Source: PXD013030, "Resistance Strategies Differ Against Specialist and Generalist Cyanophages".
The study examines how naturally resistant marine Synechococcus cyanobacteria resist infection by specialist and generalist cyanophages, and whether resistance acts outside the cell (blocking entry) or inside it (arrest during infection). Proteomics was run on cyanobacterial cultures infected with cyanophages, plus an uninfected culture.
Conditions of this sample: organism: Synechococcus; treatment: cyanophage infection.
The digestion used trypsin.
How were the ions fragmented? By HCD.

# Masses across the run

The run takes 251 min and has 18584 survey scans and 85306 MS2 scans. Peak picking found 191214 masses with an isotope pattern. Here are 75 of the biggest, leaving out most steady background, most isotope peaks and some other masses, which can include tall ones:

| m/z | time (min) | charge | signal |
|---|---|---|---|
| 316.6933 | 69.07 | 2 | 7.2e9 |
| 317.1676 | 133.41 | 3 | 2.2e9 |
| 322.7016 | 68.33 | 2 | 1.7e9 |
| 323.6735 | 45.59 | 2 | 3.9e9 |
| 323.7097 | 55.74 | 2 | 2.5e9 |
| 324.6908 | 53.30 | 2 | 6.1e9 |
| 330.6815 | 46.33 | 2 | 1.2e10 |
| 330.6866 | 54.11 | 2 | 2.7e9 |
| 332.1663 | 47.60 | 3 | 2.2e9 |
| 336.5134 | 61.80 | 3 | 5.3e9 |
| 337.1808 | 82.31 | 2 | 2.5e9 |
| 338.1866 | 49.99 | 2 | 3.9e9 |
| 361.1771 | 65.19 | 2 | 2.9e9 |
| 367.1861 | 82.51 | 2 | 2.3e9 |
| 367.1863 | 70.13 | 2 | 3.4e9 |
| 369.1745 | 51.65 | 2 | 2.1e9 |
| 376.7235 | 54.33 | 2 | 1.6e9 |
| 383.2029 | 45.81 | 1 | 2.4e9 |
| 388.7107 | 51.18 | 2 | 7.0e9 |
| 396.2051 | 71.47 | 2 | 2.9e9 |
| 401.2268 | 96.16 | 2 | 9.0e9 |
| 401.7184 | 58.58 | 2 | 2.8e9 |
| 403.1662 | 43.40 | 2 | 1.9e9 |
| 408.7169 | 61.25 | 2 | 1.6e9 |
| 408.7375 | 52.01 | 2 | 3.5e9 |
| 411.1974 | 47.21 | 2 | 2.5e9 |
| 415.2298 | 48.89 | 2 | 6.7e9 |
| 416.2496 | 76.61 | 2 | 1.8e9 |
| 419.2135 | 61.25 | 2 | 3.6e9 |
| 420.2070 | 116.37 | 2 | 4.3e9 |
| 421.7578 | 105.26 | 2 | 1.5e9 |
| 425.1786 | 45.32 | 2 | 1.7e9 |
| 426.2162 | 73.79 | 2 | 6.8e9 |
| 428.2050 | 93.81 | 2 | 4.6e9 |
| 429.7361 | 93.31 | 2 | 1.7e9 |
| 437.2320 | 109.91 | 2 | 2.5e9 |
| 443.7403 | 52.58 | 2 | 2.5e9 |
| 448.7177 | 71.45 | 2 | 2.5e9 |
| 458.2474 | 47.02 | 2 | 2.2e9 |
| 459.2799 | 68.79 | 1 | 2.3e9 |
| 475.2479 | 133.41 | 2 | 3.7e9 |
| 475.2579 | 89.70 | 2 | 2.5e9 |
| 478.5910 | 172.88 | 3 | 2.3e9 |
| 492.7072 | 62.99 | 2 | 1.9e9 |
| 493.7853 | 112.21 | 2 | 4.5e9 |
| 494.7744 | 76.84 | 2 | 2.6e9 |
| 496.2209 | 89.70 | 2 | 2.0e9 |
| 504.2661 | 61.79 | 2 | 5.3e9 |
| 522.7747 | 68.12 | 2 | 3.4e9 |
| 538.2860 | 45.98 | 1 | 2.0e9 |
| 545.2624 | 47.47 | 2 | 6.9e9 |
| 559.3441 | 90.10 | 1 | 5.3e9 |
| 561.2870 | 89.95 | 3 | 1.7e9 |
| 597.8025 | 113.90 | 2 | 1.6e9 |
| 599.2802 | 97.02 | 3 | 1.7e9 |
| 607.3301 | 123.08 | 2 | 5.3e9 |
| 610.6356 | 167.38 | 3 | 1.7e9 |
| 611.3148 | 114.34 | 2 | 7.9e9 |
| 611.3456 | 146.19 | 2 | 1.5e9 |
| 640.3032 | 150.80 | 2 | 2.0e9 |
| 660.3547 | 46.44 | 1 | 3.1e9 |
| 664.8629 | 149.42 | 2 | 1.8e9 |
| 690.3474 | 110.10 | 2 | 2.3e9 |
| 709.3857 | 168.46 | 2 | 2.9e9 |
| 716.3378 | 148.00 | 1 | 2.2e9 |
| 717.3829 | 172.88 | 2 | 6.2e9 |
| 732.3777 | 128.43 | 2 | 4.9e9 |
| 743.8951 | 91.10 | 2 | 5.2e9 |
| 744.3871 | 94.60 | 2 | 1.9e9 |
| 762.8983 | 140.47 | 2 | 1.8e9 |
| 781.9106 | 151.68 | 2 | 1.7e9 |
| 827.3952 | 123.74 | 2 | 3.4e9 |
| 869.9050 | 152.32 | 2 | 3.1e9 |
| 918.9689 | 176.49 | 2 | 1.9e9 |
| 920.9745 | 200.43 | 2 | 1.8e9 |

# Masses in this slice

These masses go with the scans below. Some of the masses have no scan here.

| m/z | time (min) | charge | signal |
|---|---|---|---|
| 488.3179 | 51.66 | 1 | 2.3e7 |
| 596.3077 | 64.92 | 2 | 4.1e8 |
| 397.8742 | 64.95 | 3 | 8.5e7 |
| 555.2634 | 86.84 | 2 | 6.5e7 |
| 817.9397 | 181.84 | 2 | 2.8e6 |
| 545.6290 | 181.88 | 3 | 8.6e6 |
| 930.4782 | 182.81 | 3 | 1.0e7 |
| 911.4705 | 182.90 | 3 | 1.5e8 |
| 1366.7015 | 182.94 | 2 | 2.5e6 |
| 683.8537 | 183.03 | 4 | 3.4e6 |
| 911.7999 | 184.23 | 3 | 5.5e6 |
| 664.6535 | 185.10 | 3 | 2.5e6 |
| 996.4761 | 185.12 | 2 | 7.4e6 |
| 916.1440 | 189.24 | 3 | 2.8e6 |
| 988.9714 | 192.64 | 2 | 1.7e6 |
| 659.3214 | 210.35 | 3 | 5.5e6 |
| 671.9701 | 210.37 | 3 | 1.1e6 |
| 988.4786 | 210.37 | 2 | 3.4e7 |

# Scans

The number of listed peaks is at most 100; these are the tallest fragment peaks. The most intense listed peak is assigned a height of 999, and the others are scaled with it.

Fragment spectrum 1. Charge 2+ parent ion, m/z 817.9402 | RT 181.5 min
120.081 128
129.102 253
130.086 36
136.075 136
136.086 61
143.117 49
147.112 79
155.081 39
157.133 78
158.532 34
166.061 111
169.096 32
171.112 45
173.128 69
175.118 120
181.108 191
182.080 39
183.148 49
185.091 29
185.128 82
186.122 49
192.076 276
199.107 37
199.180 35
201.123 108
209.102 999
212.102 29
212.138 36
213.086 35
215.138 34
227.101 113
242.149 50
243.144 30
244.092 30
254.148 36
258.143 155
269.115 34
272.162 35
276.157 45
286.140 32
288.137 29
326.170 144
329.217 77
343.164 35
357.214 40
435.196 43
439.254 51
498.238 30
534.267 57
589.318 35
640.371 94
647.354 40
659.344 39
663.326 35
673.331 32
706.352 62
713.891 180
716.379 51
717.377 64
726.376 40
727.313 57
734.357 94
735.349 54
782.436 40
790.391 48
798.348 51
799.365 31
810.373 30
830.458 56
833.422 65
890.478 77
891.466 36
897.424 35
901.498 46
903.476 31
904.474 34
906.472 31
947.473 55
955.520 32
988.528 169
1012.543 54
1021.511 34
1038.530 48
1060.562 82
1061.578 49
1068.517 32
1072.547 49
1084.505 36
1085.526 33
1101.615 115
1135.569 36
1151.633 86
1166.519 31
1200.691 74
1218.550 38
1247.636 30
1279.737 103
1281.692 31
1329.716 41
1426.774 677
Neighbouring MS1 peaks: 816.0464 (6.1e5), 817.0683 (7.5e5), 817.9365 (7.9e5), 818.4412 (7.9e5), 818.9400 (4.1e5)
Candidate sequences:
- AHPEVISALQEAIEK (confident)
Fragment assignments: 129.102 = y1-H2O | 130.086 = y1-NH3 | 147.112 = y1 | 157.133 = int AL-CO | 173.128 = int IS-CO | 181.108 = a2 | 185.128 = int AL | 199.107 = int PE-CO | 201.123 = int IS | 209.102 = b2 | 227.101 = int PE | 242.149 = int LQ | 254.148 = int ISA-H2O | 258.143 = y2-H2O | 272.162 = int ISA | 276.157 = y2 | 326.170 = int PEV | 435.196 = b4 | 439.254 = int PEVI | 534.267 = b5 | 589.318 = y5 | 647.354 = b6 | 713.891 = y13²⁺ | 716.379 = b7-H2O | 717.377 = y6 | 830.458 = y7 | 901.498 = y8 | 988.528 = y9 | 1101.615 = y10 | 1200.691 = y11 | 1329.716 = y12 | 1426.774 = y13

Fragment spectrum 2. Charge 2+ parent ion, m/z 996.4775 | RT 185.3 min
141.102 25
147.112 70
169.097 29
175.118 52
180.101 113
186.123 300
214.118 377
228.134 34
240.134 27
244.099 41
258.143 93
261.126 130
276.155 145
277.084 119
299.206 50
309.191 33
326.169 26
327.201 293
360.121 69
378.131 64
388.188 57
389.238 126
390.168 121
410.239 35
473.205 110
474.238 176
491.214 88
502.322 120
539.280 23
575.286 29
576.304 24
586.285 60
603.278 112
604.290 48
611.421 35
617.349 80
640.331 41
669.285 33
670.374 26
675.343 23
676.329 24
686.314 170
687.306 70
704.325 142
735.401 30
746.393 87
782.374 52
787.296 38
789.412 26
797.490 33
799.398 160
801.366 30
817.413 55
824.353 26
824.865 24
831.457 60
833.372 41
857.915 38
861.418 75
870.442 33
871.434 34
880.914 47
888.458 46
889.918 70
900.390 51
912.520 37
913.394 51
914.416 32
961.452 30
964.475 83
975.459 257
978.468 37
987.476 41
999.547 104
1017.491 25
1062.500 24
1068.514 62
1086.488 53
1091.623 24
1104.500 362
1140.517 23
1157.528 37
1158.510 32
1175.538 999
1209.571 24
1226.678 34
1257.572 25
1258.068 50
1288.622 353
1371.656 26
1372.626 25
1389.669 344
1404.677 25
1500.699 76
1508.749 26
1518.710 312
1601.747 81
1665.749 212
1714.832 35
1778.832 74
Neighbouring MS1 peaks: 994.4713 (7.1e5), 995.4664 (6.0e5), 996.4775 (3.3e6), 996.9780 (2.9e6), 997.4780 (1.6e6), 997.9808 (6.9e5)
Candidate sequences:
- NVLM(ox)ETIAENDEDLIEK (confident)
Fragment assignments: 147.112 = y1 | 186.123 = a2 | 214.118 = b2 | 258.143 = y2-H2O | 261.126 = int LM(ox) | 276.155 = y2 | 277.084 = int M(ox)E | 299.206 = a3 | 309.191 = b3-H2O | 327.201 = b3 | 360.121 = int M(ox)ET-H2O | 378.131 = int M(ox)ET | 389.238 = y3 | 390.168 = int LM(ox)E | 410.239 = b4-CH4SO | 474.238 = b4 | 491.214 = int LM(ox)ET | 502.322 = y4 | 539.280 = b5-CH4SO | 575.286 = a5 | 603.278 = b5 | 617.349 = y5 | 640.331 = b6-CH4SO | 676.329 = a6 | 686.314 = b6-H2O | 687.306 = b6-NH3 | 704.325 = b6 | 746.393 = y6 | 789.412 = a7 | 799.398 = b7-H2O | 817.413 = b7 | 824.865 = y14-NH3²⁺ | 833.372 = y14²⁺ | 857.915 = y15-CH4SO²⁺ | 861.418 = y7 | 870.442 = b8-H2O | 880.914 = y15-H2O²⁺ | 889.918 = y15²⁺ | 964.475 = parent-CH4SO²⁺ | 975.459 = y8 | 987.476 = parent-H2O²⁺ | 1017.491 = b9 | 1086.488 = y9-H2O | 1104.500 = y9 | 1157.528 = y10-H2O | 1158.510 = y10-NH3 | 1175.538 = y10 | 1288.622 = y11 | 1371.656 = y12-H2O | 1389.669 = y12 | 1500.699 = y13-H2O | 1518.710 = y13 | 1601.747 = y14-CH4SO | 1665.749 = y14 | 1714.832 = y15-CH4SO | 1778.832 = y15

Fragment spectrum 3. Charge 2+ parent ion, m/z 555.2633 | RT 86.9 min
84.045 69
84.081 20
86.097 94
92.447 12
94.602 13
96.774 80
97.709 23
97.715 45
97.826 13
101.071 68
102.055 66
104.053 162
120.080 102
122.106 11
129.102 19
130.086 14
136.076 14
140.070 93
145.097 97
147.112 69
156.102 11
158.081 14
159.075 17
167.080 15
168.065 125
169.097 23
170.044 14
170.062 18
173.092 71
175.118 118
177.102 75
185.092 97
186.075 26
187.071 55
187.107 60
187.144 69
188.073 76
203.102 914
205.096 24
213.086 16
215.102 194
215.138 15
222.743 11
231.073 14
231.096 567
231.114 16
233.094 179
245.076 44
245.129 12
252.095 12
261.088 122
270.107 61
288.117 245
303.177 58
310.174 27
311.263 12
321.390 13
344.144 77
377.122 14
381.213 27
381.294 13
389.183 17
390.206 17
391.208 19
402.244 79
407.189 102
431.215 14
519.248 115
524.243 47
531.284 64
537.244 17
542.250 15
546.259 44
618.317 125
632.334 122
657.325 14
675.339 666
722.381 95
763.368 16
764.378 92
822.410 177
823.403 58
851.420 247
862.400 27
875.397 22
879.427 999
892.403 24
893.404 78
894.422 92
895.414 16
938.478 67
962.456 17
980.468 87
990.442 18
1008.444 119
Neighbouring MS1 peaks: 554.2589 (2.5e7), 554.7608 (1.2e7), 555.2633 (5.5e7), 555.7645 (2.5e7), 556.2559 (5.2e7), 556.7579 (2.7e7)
Candidate sequences:
- TEGFGSEVQR (confident)
Fragment assignments: 84.045 = imm E-H2O | 101.071 = imm Q | 102.055 = imm E | 120.080 = imm F | 159.075 = int EG-CO | 175.118 = y1 | 177.102 = int GF-CO | 187.071 = int EG | 203.102 = a2 | 205.096 = int GF | 213.086 = b2-H2O | 231.096 = b2 | 270.107 = b3-H2O | 288.117 = b3 | 303.177 = y2 | 402.244 = y3 | 431.215 = y8-H2O²⁺ | 531.284 = y4 | 546.259 = parent-H2O²⁺ | 618.317 = y5 | 657.325 = y6-H2O | 675.339 = y6 | 822.410 = y7 | 862.400 = y8-NH3 | 879.427 = y8
Likely also present: VDEMLEQSR/2 at m/z 553.76, with 215.102 = b2 | 344.144 = b3 | 390.206 = y3 | 519.248 = y4 | 632.334 = y5 | 763.368 = y6

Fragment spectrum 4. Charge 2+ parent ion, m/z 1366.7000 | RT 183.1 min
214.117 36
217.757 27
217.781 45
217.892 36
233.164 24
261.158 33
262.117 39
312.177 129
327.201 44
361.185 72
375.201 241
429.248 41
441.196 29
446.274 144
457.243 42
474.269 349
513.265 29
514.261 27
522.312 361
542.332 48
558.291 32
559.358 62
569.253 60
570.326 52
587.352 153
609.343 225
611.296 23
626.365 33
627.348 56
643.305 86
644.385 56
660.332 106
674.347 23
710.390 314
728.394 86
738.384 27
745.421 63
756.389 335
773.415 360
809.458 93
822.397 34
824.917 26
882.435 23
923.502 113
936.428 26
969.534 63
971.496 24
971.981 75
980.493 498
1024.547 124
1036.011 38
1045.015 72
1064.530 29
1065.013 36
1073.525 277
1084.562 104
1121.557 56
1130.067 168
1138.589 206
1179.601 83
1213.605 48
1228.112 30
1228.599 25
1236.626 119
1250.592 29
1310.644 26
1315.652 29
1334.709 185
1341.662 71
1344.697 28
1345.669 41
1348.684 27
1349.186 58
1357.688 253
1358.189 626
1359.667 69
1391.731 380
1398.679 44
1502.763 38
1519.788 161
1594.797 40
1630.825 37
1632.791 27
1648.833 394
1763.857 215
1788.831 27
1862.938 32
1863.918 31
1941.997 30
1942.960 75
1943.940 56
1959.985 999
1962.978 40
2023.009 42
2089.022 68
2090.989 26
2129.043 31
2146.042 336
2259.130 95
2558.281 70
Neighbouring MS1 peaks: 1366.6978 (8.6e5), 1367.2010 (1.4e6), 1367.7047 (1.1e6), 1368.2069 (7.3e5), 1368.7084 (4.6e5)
Candidate sequences:
- IFNVLGEPVDEQGPVNTNVTSPIHR (confident)
Fragment assignments: 214.117 = int NV | 233.164 = a2 | 261.158 = b2 | 262.117 = int FN | 312.177 = y2 | 327.201 = int NVL | 361.185 = int FNV | 375.201 = b3 | 441.196 = int EPVD | 446.274 = a4 | 457.243 = b4-NH3 | 474.269 = b4 | 522.312 = y4 | 559.358 = a5 | 569.253 = int PVDEQ | 570.326 = b5-NH3 | 587.352 = b5 | 609.343 = y5 | 626.365 = b6-H2O | 627.348 = b6-NH3 | 710.390 = y6 | 745.421 = a7 | 756.389 = b7-NH3 | 773.415 = b7 | 809.458 = y7 | 824.917 = y15²⁺ | 882.435 = y16²⁺ | 923.502 = y8 | 969.534 = b9 | 971.496 = y18-H2O²⁺ | 971.981 = y18-NH3²⁺ | 980.493 = y18²⁺ | 1024.547 = y9 | 1036.011 = y19-H2O²⁺ | 1045.015 = y19²⁺ | 1065.013 = y20-NH3²⁺ | 1073.525 = y20²⁺ | 1084.562 = b10 | 1121.557 = y10-NH3 | 1130.067 = y21²⁺ | 1138.589 = y10 | 1179.601 = y22²⁺ | 1213.605 = b11 | 1228.112 = y23-NH3²⁺ | 1236.626 = y23²⁺ | 1334.709 = y12 | 1341.662 = b12 | 1357.688 = parent-H2O²⁺ | 1358.189 = parent-NH3²⁺ | 1391.731 = y13 | 1398.679 = b13 | 1502.763 = y14-NH3 | 1519.788 = y14 | 1594.797 = b15 | 1630.825 = y15-H2O | 1648.833 = y15 | 1763.857 = y16 | 1862.938 = y17 | 1942.960 = y18-NH3 | 1959.985 = y18 | 2023.009 = b19 | 2089.022 = y19 | 2146.042 = y20 | 2259.130 = y21 | 2558.281 = b24

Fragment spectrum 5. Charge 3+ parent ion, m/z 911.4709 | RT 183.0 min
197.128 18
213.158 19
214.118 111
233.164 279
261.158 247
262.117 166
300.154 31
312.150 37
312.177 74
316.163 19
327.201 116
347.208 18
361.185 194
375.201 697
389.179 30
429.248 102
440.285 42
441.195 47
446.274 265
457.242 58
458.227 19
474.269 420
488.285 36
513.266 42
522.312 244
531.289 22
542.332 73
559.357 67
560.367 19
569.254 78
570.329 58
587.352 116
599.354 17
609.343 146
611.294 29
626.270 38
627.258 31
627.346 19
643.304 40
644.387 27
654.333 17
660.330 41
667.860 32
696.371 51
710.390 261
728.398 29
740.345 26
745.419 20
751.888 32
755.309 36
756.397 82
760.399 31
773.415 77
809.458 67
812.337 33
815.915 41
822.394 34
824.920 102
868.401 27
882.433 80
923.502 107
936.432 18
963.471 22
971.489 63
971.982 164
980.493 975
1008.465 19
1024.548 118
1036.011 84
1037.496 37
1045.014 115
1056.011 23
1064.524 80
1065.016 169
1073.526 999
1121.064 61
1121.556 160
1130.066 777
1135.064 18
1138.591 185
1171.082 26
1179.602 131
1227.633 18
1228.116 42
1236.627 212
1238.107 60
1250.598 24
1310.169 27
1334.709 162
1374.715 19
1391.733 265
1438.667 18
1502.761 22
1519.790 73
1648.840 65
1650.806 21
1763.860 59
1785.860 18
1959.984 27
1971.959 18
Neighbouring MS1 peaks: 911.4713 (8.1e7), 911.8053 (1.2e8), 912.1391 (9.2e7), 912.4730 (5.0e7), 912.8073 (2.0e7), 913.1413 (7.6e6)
Same neutral mass as scan 4, in a different charge state and at about the same time. Shared peaks include that scan's y16²⁺, y18, y18²⁺, y19²⁺, y20²⁺, y21²⁺, y22²⁺ and y23²⁺.
Candidate sequences:
- IFNVLGEPVDEQGPVNTNVTSPIHR (confident)
Fragment assignments: 197.128 = int PV | 213.158 = int VL | 214.118 = int NV | 233.164 = a2 | 261.158 = b2 | 262.117 = int FN | 300.154 = int LGE | 312.177 = y2 | 327.201 = int NVL | 347.208 = a3 | 361.185 = int FNV | 375.201 = b3 | 441.195 = int EPVD | 446.274 = a4 | 457.242 = b4-NH3 | 474.269 = b4 | 522.312 = y4 | 559.357 = a5 | 569.254 = int PVDEQ | 570.329 = b5-NH3 | 587.352 = b5 | 609.343 = y5 | 627.346 = b6-NH3 | 667.860 = y12²⁺ | 696.371 = y13²⁺ | 710.390 = y6 | 745.419 = a7 | 751.888 = y14-NH3²⁺ | 756.397 = b7-NH3 | 760.399 = y14²⁺ | 773.415 = b7 | 809.458 = y7 | 815.915 = y15-H2O²⁺ | 824.920 = y15²⁺ | 882.433 = y16²⁺ | 923.502 = y8 | 971.489 = y18-H2O²⁺ | 971.982 = y18-NH3²⁺ | 980.493 = y18²⁺ | 1024.548 = y9 | 1036.011 = y19-H2O²⁺ | 1045.014 = y19²⁺ | 1064.524 = y20-H2O²⁺ | 1065.016 = y20-NH3²⁺ | 1073.526 = y20²⁺ | 1121.064 = y21-H2O²⁺ | 1121.556 = y10-NH3 | 1130.066 = y21²⁺ | 1138.591 = y10 | 1171.082 = y22-NH3²⁺ | 1179.602 = y22²⁺ | 1228.116 = y23-NH3²⁺ | 1236.627 = y23²⁺ | 1334.709 = y12 | 1374.715 = y13-NH3 | 1391.733 = y13 | 1502.761 = y14-NH3 | 1519.790 = y14 | 1648.840 = y15 | 1763.860 = y16 | 1959.984 = y18

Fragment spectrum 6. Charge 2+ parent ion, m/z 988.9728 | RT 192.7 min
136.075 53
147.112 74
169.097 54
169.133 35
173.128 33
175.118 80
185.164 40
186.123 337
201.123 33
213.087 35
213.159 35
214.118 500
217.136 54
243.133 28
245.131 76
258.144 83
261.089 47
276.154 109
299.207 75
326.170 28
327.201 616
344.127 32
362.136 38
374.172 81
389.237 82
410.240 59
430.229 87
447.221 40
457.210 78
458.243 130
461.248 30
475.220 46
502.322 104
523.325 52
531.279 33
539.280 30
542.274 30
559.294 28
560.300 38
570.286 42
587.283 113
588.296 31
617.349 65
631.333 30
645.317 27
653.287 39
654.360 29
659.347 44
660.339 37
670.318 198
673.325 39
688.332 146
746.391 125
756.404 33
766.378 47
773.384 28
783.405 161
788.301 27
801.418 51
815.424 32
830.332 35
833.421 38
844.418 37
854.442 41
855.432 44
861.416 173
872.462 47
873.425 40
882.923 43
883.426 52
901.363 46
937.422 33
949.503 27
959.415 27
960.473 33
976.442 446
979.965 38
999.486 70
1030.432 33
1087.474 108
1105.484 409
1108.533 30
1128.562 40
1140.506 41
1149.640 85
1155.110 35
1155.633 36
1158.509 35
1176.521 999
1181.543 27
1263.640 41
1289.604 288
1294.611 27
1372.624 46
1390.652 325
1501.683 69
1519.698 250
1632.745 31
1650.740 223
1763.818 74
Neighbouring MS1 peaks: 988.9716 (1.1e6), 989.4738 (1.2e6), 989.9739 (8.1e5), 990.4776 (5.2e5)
Compared with scan 2, this peptide measures about 15.01 Da lighter. Recurring here: scan 2's b3, y1, y2, y3, y4, y5, y6 and y7. Moved by the same mass: that scan's y14 to 1650.740, y15 to 1763.818.
Candidate sequences:
- NVLMETIAEN(deam)DEDLIEK (confident)
Fragment assignments: 147.112 = y1 | 185.164 = int VL-CO | 186.123 = a2 | 213.159 = int VL | 214.118 = b2 | 217.136 = int LM-CO | 243.133 = int IE | 245.131 = int LM | 258.144 = y2-H2O | 261.089 = int ME | 276.154 = y2 | 299.207 = a3 | 327.201 = b3 | 344.127 = int MET-H2O | 362.136 = int MET | 374.172 = int LME | 389.237 = y3 | 458.243 = b4 | 475.220 = int LMET | 502.322 = y4 | 587.283 = b5 | 617.349 = y5 | 660.339 = a6 | 670.318 = b6-H2O | 688.332 = b6 | 746.391 = y6 | 783.405 = b7-H2O | 801.418 = b7 | 854.442 = b8-H2O | 855.432 = b8-NH3 | 861.416 = y7 | 959.415 = y8-NH3 | 976.442 = y8 | 979.965 = parent-H2O²⁺ | 1087.474 = y9-H2O | 1105.484 = y9 | 1158.509 = y10-H2O | 1176.521 = y10 | 1289.604 = y11 | 1390.652 = y12 | 1501.683 = y13-H2O | 1519.698 = y13 | 1650.740 = y14 | 1763.818 = y15

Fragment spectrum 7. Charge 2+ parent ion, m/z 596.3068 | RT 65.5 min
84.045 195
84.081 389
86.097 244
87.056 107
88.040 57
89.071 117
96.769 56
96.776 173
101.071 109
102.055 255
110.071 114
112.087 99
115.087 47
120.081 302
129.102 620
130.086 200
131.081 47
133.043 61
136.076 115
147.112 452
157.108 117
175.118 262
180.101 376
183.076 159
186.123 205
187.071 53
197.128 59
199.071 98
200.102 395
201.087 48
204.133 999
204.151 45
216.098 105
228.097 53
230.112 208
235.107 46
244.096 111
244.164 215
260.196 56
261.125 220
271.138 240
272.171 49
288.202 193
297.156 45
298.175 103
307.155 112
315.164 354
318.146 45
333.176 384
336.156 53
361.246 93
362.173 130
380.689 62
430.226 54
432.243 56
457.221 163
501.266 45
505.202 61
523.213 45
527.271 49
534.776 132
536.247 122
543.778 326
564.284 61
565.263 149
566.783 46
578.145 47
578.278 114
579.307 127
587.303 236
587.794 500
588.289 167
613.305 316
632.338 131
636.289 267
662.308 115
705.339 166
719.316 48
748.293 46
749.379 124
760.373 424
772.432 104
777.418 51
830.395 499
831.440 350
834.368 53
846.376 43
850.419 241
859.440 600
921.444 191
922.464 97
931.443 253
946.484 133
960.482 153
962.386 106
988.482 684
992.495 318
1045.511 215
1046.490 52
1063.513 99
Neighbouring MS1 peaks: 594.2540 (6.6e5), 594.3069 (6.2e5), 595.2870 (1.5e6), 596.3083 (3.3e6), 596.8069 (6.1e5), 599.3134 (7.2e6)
Candidate sequences:
- RQQAEFVEGK (confident)
Fragment assignments: 84.045 = imm E-H2O | 84.081 = imm K-NH3 | 101.071 = imm Q | 102.055 = imm E | 112.087 = imm R-NH3 | 120.081 = imm F | 129.102 = y1-H2O | 130.086 = y1-NH3 | 147.112 = y1 | 186.123 = y2-H2O | 204.133 = y2 | 307.155 = b5²⁺ | 315.164 = y3-H2O | 333.176 = y3 | 380.689 = b6²⁺ | 430.226 = b7²⁺ | 432.243 = y4 | 579.307 = y5 | 587.303 = parent-H2O²⁺ | 587.794 = parent-NH3²⁺ | 613.305 = b5 | 760.373 = b6 | 831.440 = a7 | 859.440 = b7 | 960.482 = a8 | 988.482 = b8 | 1045.511 = b9

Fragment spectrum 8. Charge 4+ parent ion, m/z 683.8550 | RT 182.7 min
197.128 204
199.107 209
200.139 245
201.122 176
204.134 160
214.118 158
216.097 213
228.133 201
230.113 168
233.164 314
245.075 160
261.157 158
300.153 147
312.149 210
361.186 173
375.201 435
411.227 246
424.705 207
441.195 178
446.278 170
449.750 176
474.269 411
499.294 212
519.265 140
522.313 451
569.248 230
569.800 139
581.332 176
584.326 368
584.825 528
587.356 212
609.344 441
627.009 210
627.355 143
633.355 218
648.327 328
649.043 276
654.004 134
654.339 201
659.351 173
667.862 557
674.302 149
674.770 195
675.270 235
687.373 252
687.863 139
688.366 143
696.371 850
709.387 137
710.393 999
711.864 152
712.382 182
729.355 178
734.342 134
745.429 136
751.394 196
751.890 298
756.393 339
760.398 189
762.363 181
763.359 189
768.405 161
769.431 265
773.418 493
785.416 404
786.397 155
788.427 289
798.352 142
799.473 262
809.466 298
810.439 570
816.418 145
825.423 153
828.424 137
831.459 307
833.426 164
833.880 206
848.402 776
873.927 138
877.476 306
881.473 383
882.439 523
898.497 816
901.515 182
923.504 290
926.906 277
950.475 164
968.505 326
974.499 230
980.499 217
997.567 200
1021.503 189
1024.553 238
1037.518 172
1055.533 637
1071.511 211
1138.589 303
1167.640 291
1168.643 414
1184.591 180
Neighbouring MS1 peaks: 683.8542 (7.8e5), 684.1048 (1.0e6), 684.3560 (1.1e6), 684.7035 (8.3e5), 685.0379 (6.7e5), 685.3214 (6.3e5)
The same neutral mass as scan 5, in a different charge state and at about the same time. Recurring here: that scan's y8, y9, y10, y12²⁺, y13²⁺, y14²⁺, y16²⁺ and y18²⁺.
Candidate sequences:
- IFNVLGEPVDEQGPVNTNVTSPIHR (confident)
Fragment assignments: 233.164 = a2 | 261.157 = b2 | 300.153 = int LGE | 361.186 = int FNV | 375.201 = b3 | 441.195 = int EPVD | 446.278 = a4 | 474.269 = b4 | 522.313 = y4 | 569.800 = y10²⁺ | 587.356 = b5 | 609.344 = y5 | 627.355 = b6-NH3 | 654.004 = y18³⁺ | 654.339 = y18³⁺+i | 659.351 = y12-NH3²⁺ | 667.862 = y12²⁺ | 687.373 = y13-H2O²⁺ | 687.863 = y13-NH3²⁺ | 688.366 = y13-NH3²⁺+i | 696.371 = y13²⁺ | 710.393 = y6 | 751.394 = y14-H2O²⁺ | 751.890 = y14-NH3²⁺ | 756.393 = b7-NH3 | 760.398 = y14²⁺ | 773.418 = b7 | 809.466 = y7 | 816.418 = y15-NH3²⁺ | 873.927 = y16-NH3²⁺ | 882.439 = y16²⁺ | 923.504 = y8 | 980.499 = y18²⁺ | 1024.553 = y9 | 1138.589 = y10

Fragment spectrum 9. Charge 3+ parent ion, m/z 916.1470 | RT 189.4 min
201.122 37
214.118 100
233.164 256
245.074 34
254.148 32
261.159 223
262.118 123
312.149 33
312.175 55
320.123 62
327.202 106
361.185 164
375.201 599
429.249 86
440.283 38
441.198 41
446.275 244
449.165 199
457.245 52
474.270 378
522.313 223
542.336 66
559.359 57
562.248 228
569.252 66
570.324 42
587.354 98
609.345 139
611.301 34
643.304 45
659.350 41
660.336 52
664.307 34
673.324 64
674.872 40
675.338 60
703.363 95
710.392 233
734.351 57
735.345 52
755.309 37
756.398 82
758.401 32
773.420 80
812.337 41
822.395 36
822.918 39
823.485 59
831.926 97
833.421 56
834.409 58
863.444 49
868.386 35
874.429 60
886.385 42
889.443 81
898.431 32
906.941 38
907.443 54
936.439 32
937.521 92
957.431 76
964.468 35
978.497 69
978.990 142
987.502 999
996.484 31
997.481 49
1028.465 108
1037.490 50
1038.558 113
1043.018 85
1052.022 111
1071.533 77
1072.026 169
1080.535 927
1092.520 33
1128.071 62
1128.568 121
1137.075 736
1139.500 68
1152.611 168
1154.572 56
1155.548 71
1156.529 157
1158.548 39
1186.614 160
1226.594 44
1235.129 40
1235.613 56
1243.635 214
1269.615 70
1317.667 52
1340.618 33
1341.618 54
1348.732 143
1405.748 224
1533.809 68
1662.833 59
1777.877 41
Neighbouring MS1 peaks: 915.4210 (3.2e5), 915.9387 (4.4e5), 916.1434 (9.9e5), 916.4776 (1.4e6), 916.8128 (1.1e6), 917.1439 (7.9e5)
Candidate sequences: no confident match

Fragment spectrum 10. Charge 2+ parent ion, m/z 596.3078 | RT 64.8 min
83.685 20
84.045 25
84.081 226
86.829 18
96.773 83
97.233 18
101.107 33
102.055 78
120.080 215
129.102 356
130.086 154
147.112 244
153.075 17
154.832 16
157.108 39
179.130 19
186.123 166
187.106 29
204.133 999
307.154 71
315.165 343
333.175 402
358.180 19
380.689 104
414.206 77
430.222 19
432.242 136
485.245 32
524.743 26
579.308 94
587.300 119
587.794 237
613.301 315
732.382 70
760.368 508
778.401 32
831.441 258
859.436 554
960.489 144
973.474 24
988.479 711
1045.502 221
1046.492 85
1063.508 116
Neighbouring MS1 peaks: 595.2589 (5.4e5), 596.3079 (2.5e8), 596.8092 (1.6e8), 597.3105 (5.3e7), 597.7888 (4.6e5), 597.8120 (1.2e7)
The same precursor as scan 7. The peaks in common include scan 7's b7²⁺, b8, b9, y1, y2, y3, y4 and y5.
Candidate sequences:
- RQQAEFVEGK (confident)
Fragment assignments: 84.045 = imm E-H2O | 84.081 = imm K-NH3 | 101.107 = imm K | 102.055 = imm E | 120.080 = imm F | 129.102 = y1-H2O | 130.086 = y1-NH3 | 147.112 = y1 | 186.123 = y2-H2O | 187.106 = y2-NH3 | 204.133 = y2 | 307.154 = b5²⁺ | 315.165 = y3-H2O | 333.175 = y3 | 380.689 = b6²⁺ | 430.222 = b7²⁺ | 432.242 = y4 | 579.308 = y5 | 587.300 = parent-H2O²⁺ | 587.794 = parent-NH3²⁺ | 613.301 = b5 | 760.368 = b6 | 831.441 = a7 | 859.436 = b7 | 960.489 = a8 | 988.479 = b8 | 1045.502 = b9

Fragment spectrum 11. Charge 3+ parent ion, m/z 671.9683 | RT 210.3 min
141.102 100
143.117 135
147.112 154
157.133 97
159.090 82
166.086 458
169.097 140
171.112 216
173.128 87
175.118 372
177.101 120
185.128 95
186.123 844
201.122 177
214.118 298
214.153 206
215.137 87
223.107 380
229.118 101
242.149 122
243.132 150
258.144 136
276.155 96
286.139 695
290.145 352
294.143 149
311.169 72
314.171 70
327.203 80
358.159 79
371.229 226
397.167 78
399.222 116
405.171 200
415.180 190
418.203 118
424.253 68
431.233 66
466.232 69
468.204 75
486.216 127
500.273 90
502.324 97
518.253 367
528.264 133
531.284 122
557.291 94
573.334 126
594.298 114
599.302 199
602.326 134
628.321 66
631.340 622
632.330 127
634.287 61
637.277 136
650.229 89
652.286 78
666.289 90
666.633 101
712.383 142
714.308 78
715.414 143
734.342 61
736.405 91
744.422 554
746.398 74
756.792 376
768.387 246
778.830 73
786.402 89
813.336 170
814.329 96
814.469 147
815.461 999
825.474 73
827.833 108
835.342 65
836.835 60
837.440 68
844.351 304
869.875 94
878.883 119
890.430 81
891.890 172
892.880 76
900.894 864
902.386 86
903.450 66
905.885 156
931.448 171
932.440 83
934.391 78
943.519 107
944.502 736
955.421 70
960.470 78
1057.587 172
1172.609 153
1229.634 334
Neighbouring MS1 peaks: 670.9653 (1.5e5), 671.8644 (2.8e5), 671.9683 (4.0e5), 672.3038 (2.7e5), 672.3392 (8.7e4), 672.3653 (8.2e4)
Compared with scan 2, this peptide measures about 21.94 Da heavier. The peaks in common include that scan's b2, b3, y1, y2, y4 and y6. Moved by the same mass, divided by the ion's charge: that scan's y14²⁺ to 844.351, y15²⁺ to 900.894.
Candidate sequences:
- NVLMETIAENDEDLIEK with a calcium ion in place of two protons (+37.947 Da); the site is not settled (fairly confident)
Fragment assignments: 147.112 = y1 | 186.123 = a2 | 214.118 = b2 | 258.144 = y2-H2O | 276.155 = y2 | 327.203 = b3 | 358.159 = int EDL | 371.229 = y3-H2O | 502.324 = y4 | 666.289 = parent-NH3³⁺ | 714.308 = y12²⁺ | 746.398 = y6 | 778.830 = y13²⁺ | 835.342 = y14-H2O²⁺ | 844.351 = y14²⁺ | 891.890 = y15-H2O²⁺ | 900.894 = y15²⁺

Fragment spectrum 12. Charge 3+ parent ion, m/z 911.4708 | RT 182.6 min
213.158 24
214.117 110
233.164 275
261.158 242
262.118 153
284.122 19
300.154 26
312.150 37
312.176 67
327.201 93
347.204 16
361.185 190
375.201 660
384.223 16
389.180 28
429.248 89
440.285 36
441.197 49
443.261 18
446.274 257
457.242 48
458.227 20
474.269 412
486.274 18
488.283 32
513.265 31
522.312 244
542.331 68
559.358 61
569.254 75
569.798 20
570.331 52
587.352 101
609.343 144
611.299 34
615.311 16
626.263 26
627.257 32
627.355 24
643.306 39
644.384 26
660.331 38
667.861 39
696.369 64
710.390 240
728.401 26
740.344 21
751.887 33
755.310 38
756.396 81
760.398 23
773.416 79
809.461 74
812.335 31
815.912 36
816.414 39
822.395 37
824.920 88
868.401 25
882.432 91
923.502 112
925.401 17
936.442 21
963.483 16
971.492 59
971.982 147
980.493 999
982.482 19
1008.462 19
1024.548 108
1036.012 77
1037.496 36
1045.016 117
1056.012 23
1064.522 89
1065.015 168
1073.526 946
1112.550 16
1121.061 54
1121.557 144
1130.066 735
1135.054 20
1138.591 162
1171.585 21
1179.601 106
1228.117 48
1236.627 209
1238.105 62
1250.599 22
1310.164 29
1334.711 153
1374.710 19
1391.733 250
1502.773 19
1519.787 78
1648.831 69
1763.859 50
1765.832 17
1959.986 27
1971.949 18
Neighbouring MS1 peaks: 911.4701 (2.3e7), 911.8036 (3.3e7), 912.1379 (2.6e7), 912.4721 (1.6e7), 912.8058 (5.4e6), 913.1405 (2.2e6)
Same precursor as scan 5 and at about the same time. Recurring here: that scan's y16²⁺, y18, y18²⁺, y19²⁺, y20²⁺, y21²⁺, y22²⁺ and y23²⁺.
Candidate sequences:
- IFNVLGEPVDEQGPVNTNVTSPIHR (confident)
Fragment assignments: 213.158 = int VL | 214.117 = int NV | 233.164 = a2 | 261.158 = b2 | 262.118 = int FN | 284.122 = int GEP | 300.154 = int LGE | 312.176 = y2 | 327.201 = int NVL | 347.204 = a3 | 361.185 = int FNV | 375.201 = b3 | 384.223 = int NVLG | 441.197 = int EPVD | 446.274 = a4 | 457.242 = b4-NH3 | 474.269 = b4 | 522.312 = y4 | 559.358 = a5 | 569.254 = int PVDEQ | 569.798 = y10²⁺ | 570.331 = b5-NH3 | 587.352 = b5 | 609.343 = y5 | 667.861 = y12²⁺ | 696.369 = y13²⁺ | 710.390 = y6 | 751.887 = y14-NH3²⁺ | 756.396 = b7-NH3 | 760.398 = y14²⁺ | 773.416 = b7 | 809.461 = y7 | 815.912 = y15-H2O²⁺ | 816.414 = y15-NH3²⁺ | 824.920 = y15²⁺ | 882.432 = y16²⁺ | 923.502 = y8 | 971.492 = y18-H2O²⁺ | 971.982 = y18-NH3²⁺ | 980.493 = y18²⁺ | 1024.548 = y9 | 1036.012 = y19-H2O²⁺ | 1045.016 = y19²⁺ | 1064.522 = y20-H2O²⁺ | 1065.015 = y20-NH3²⁺ | 1073.526 = y20²⁺ | 1121.061 = y21-H2O²⁺ | 1121.557 = y10-NH3 | 1130.066 = y21²⁺ | 1138.591 = y10 | 1179.601 = y22²⁺ | 1228.117 = y23-NH3²⁺ | 1236.627 = y23²⁺ | 1310.164 = y24²⁺ | 1334.711 = y12 | 1374.710 = y13-NH3 | 1391.733 = y13 | 1502.773 = y14-NH3 | 1519.787 = y14 | 1648.831 = y15 | 1763.859 = y16 | 1959.986 = y18

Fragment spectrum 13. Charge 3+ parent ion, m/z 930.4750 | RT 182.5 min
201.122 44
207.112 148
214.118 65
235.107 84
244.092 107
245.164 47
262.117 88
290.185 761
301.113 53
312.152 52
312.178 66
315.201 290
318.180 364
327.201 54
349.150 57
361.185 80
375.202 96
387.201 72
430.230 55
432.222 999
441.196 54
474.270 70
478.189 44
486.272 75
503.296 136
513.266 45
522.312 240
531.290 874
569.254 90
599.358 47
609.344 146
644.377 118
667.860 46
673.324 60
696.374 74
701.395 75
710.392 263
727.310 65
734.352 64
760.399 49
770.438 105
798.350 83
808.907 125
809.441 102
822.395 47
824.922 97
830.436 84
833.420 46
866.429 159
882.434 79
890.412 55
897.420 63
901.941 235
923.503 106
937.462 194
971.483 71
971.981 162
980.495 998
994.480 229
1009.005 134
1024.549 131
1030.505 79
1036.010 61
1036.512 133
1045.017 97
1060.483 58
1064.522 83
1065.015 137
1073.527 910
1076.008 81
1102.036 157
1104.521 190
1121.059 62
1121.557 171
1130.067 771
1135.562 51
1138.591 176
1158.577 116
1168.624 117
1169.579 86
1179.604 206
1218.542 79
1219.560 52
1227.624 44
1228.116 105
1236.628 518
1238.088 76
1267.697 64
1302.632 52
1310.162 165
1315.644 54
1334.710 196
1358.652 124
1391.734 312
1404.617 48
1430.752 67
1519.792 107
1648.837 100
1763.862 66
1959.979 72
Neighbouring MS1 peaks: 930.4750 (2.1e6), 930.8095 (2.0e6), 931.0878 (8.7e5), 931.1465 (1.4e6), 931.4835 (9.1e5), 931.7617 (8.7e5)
Relative to scan 8, the neutral mass is about 57.01 Da heavier. Shared peaks include that scan's y8, y9, y10, y12²⁺, y13²⁺, y14²⁺, y16²⁺ and y18²⁺. Shifted by that mass: scan 8's b3 to 432.222, b4 to 531.290, b5 to 644.377, b7 to 830.436.
Candidate sequences:
- (cam)-IFNVLGEPVDEQGPVNTNVTSPIHR (leaning)
Fragment assignments: 201.122 = int VT | 214.118 = int NV | 262.117 = int FN | 290.185 = a2 | 312.152 = int PVD | 312.178 = y2 | 318.180 = b2 | 327.201 = int NVL | 361.185 = int FNV | 432.222 = b3 | 441.196 = int EPVD | 474.270 = int FNVL | 503.296 = a4 | 522.312 = y4 | 531.290 = b4 | 569.254 = int PVDEQ | 609.344 = y5 | 644.377 = b5 | 667.860 = y12²⁺ | 696.374 = y13²⁺ | 701.395 = b6 | 710.392 = y6 | 760.399 = y14²⁺ | 824.922 = y15²⁺ | 830.436 = b7 | 882.434 = y16²⁺ | 923.503 = y8 | 971.483 = y18-H2O²⁺ | 971.981 = y18-NH3²⁺ | 980.495 = y18²⁺ | 1024.549 = y9 | 1036.010 = y19-H2O²⁺ | 1036.512 = y19-H2O²⁺+i | 1045.017 = y19²⁺ | 1064.522 = y20-H2O²⁺ | 1065.015 = y20-NH3²⁺ | 1073.527 = y20²⁺ | 1121.059 = y21-H2O²⁺ | 1121.557 = y10-NH3 | 1130.067 = y21²⁺ | 1138.591 = y10 | 1179.604 = y22²⁺ | 1227.624 = y23-H2O²⁺ | 1228.116 = y23-NH3²⁺ | 1236.628 = y23²⁺ | 1310.162 = y24²⁺ | 1334.710 = y12 | 1391.734 = y13 | 1519.792 = y14 | 1648.837 = y15 | 1763.862 = y16 | 1959.979 = y18

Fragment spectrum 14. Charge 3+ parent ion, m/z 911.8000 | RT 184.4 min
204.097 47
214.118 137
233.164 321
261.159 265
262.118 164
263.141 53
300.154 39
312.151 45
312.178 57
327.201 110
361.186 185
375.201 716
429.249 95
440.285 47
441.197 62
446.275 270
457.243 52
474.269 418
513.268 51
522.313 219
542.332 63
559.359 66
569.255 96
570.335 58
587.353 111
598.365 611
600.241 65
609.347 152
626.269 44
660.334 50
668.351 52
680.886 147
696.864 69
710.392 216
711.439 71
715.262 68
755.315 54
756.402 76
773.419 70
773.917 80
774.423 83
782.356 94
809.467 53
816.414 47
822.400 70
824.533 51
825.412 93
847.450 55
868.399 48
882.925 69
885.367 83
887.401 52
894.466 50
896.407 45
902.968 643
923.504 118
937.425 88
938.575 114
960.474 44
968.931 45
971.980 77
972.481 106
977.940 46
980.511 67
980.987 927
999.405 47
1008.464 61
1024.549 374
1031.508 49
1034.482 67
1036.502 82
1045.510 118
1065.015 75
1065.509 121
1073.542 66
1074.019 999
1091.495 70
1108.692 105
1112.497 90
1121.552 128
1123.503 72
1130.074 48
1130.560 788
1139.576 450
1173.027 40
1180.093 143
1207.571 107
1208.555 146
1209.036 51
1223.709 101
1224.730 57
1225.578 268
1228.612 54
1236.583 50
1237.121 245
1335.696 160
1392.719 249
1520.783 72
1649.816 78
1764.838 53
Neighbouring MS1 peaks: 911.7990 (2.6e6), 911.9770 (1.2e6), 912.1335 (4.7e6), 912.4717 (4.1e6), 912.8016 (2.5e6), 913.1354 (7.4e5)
Compared with scan 8, the neutral mass is about 0.99 Da heavier. The peaks in common include that scan's b5, b7, y4, y5, y6, y7, y8 and y9. Moved by the same mass, divided by the ion's charge: that scan's y10 to 1139.576, y12²⁺ to 668.351, y13²⁺ to 696.864, y16²⁺ to 882.925, y18²⁺ to 980.987.
Candidate sequences:
- IFNVLGEPVDEQGPVN(deam)TNVTSPIHR (confident)
Fragment assignments: 214.118 = int NV | 233.164 = a2 | 261.159 = b2 | 262.118 = int FN | 300.154 = int LGE | 312.178 = y2 | 327.201 = int NVL | 361.186 = int FNV | 375.201 = b3 | 441.197 = int EPVD | 446.275 = a4 | 457.243 = b4-NH3 | 474.269 = b4 | 522.313 = y4 | 559.359 = a5 | 569.255 = int PVDEQ | 587.353 = b5 | 609.347 = y5 | 668.351 = y12²⁺ | 696.864 = y13²⁺ | 710.392 = y6 | 773.419 = b7 | 809.467 = y7 | 816.414 = y15-H2O²⁺ | 825.412 = y15²⁺ | 882.925 = y16²⁺ | 923.504 = y8 | 971.980 = y18-H2O²⁺ | 972.481 = y18-NH3²⁺ | 980.987 = y18²⁺ | 1024.549 = y9 | 1036.502 = y19-H2O²⁺ | 1045.510 = y19²⁺ | 1065.015 = y20-H2O²⁺ | 1065.509 = y20-NH3²⁺ | 1074.019 = y20²⁺ | 1130.560 = y21²⁺ | 1139.576 = y10 | 1180.093 = y22²⁺ | 1228.612 = y23-NH3²⁺ | 1237.121 = y23²⁺ | 1335.696 = y12 | 1392.719 = y13 | 1520.783 = y14 | 1649.816 = y15 | 1764.838 = y16

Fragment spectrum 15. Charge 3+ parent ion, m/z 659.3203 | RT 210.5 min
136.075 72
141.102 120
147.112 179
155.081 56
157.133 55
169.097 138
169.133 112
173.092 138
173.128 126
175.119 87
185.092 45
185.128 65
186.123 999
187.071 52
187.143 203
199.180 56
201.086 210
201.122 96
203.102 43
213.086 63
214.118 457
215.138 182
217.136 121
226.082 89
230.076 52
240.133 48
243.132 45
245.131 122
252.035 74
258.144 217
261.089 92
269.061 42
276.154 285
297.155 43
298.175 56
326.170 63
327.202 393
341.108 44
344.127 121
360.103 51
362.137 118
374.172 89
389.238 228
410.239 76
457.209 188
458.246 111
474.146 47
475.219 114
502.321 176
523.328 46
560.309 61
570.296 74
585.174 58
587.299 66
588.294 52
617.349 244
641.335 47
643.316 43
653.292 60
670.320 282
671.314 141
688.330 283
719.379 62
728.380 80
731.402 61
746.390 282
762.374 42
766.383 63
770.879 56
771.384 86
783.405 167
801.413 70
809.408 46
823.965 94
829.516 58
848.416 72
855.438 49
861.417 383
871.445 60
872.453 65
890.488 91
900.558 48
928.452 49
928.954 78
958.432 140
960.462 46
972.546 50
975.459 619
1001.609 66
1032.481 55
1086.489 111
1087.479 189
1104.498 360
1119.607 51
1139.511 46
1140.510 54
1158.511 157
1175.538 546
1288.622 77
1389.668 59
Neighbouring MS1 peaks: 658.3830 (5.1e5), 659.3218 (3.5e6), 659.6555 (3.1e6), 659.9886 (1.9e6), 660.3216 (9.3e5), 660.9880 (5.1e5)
Compared with scan 6, the neutral mass is about 0.99 Da lighter. The peaks in common include that scan's b7, y1, y2, y3, y4, y5, y6 and y7. Shifted by that mass: that scan's y8 to 975.459, y9 to 1104.498, y10 to 1175.538, y11 to 1288.622, y12 to 1389.668.
Candidate sequences:
- NVLMETIAENDEDLIEK (confident)
Fragment assignments: 147.112 = y1 | 157.133 = int IA-CO | 173.092 = int AE-CO | 185.128 = int IA | 186.123 = a2 | 187.143 = int TI-CO | 201.086 = int AE | 214.118 = b2 | 215.138 = int TI | 217.136 = int LM-CO | 230.076 = int ND | 243.132 = int IE | 245.131 = int LM | 258.144 = y2-H2O | 261.089 = int ME | 276.154 = y2 | 327.202 = b3 | 344.127 = int MET-H2O | 360.103 = int DED | 362.137 = int MET | 374.172 = int LME | 389.238 = y3 | 458.246 = b4 | 474.146 = int NDED | 475.219 = int LMET | 502.321 = y4 | 617.349 = y5 | 670.320 = b6-H2O | 688.330 = b6 | 728.380 = y6-H2O | 746.390 = y6 | 783.405 = b7-H2O | 801.413 = b7 | 861.417 = y7 | 872.453 = b8 | 958.432 = y8-NH3 | 975.459 = y8 | 1086.489 = y9-H2O | 1087.479 = y9-NH3 | 1104.498 = y9 | 1158.511 = y10-NH3 | 1175.538 = y10 | 1288.622 = y11 | 1389.668 = y12

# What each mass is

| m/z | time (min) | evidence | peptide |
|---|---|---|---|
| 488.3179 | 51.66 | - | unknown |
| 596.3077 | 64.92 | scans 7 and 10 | RQQAEFVEGK |
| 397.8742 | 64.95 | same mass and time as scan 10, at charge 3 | RQQAEFVEGK |
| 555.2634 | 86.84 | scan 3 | TEGFGSEVQR |
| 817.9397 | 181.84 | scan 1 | AHPEVISALQEAIEK |
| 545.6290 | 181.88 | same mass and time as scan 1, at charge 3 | AHPEVISALQEAIEK |
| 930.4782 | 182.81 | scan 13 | (cam)-IFNVLGEPVDEQGPVNTNVTSPIHR (uncertain) |
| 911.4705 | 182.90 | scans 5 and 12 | IFNVLGEPVDEQGPVNTNVTSPIHR |
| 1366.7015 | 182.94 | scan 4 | IFNVLGEPVDEQGPVNTNVTSPIHR |
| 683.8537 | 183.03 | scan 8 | IFNVLGEPVDEQGPVNTNVTSPIHR |
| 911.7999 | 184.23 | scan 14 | IFNVLGEPVDEQGPVN(deam)TNVTSPIHR |
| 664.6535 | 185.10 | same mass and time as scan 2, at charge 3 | NVLM(ox)ETIAENDEDLIEK |
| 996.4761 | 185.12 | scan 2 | NVLM(ox)ETIAENDEDLIEK |
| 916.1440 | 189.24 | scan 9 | unknown |
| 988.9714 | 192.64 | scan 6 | NVLMETIAEN(deam)DEDLIEK |
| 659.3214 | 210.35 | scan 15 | NVLMETIAENDEDLIEK |
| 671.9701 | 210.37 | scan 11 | NVLMETIAENDEDLIEK + a calcium ion in place of two protons (+37.947 Da) (site open) |
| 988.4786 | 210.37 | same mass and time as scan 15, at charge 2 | NVLMETIAENDEDLIEK |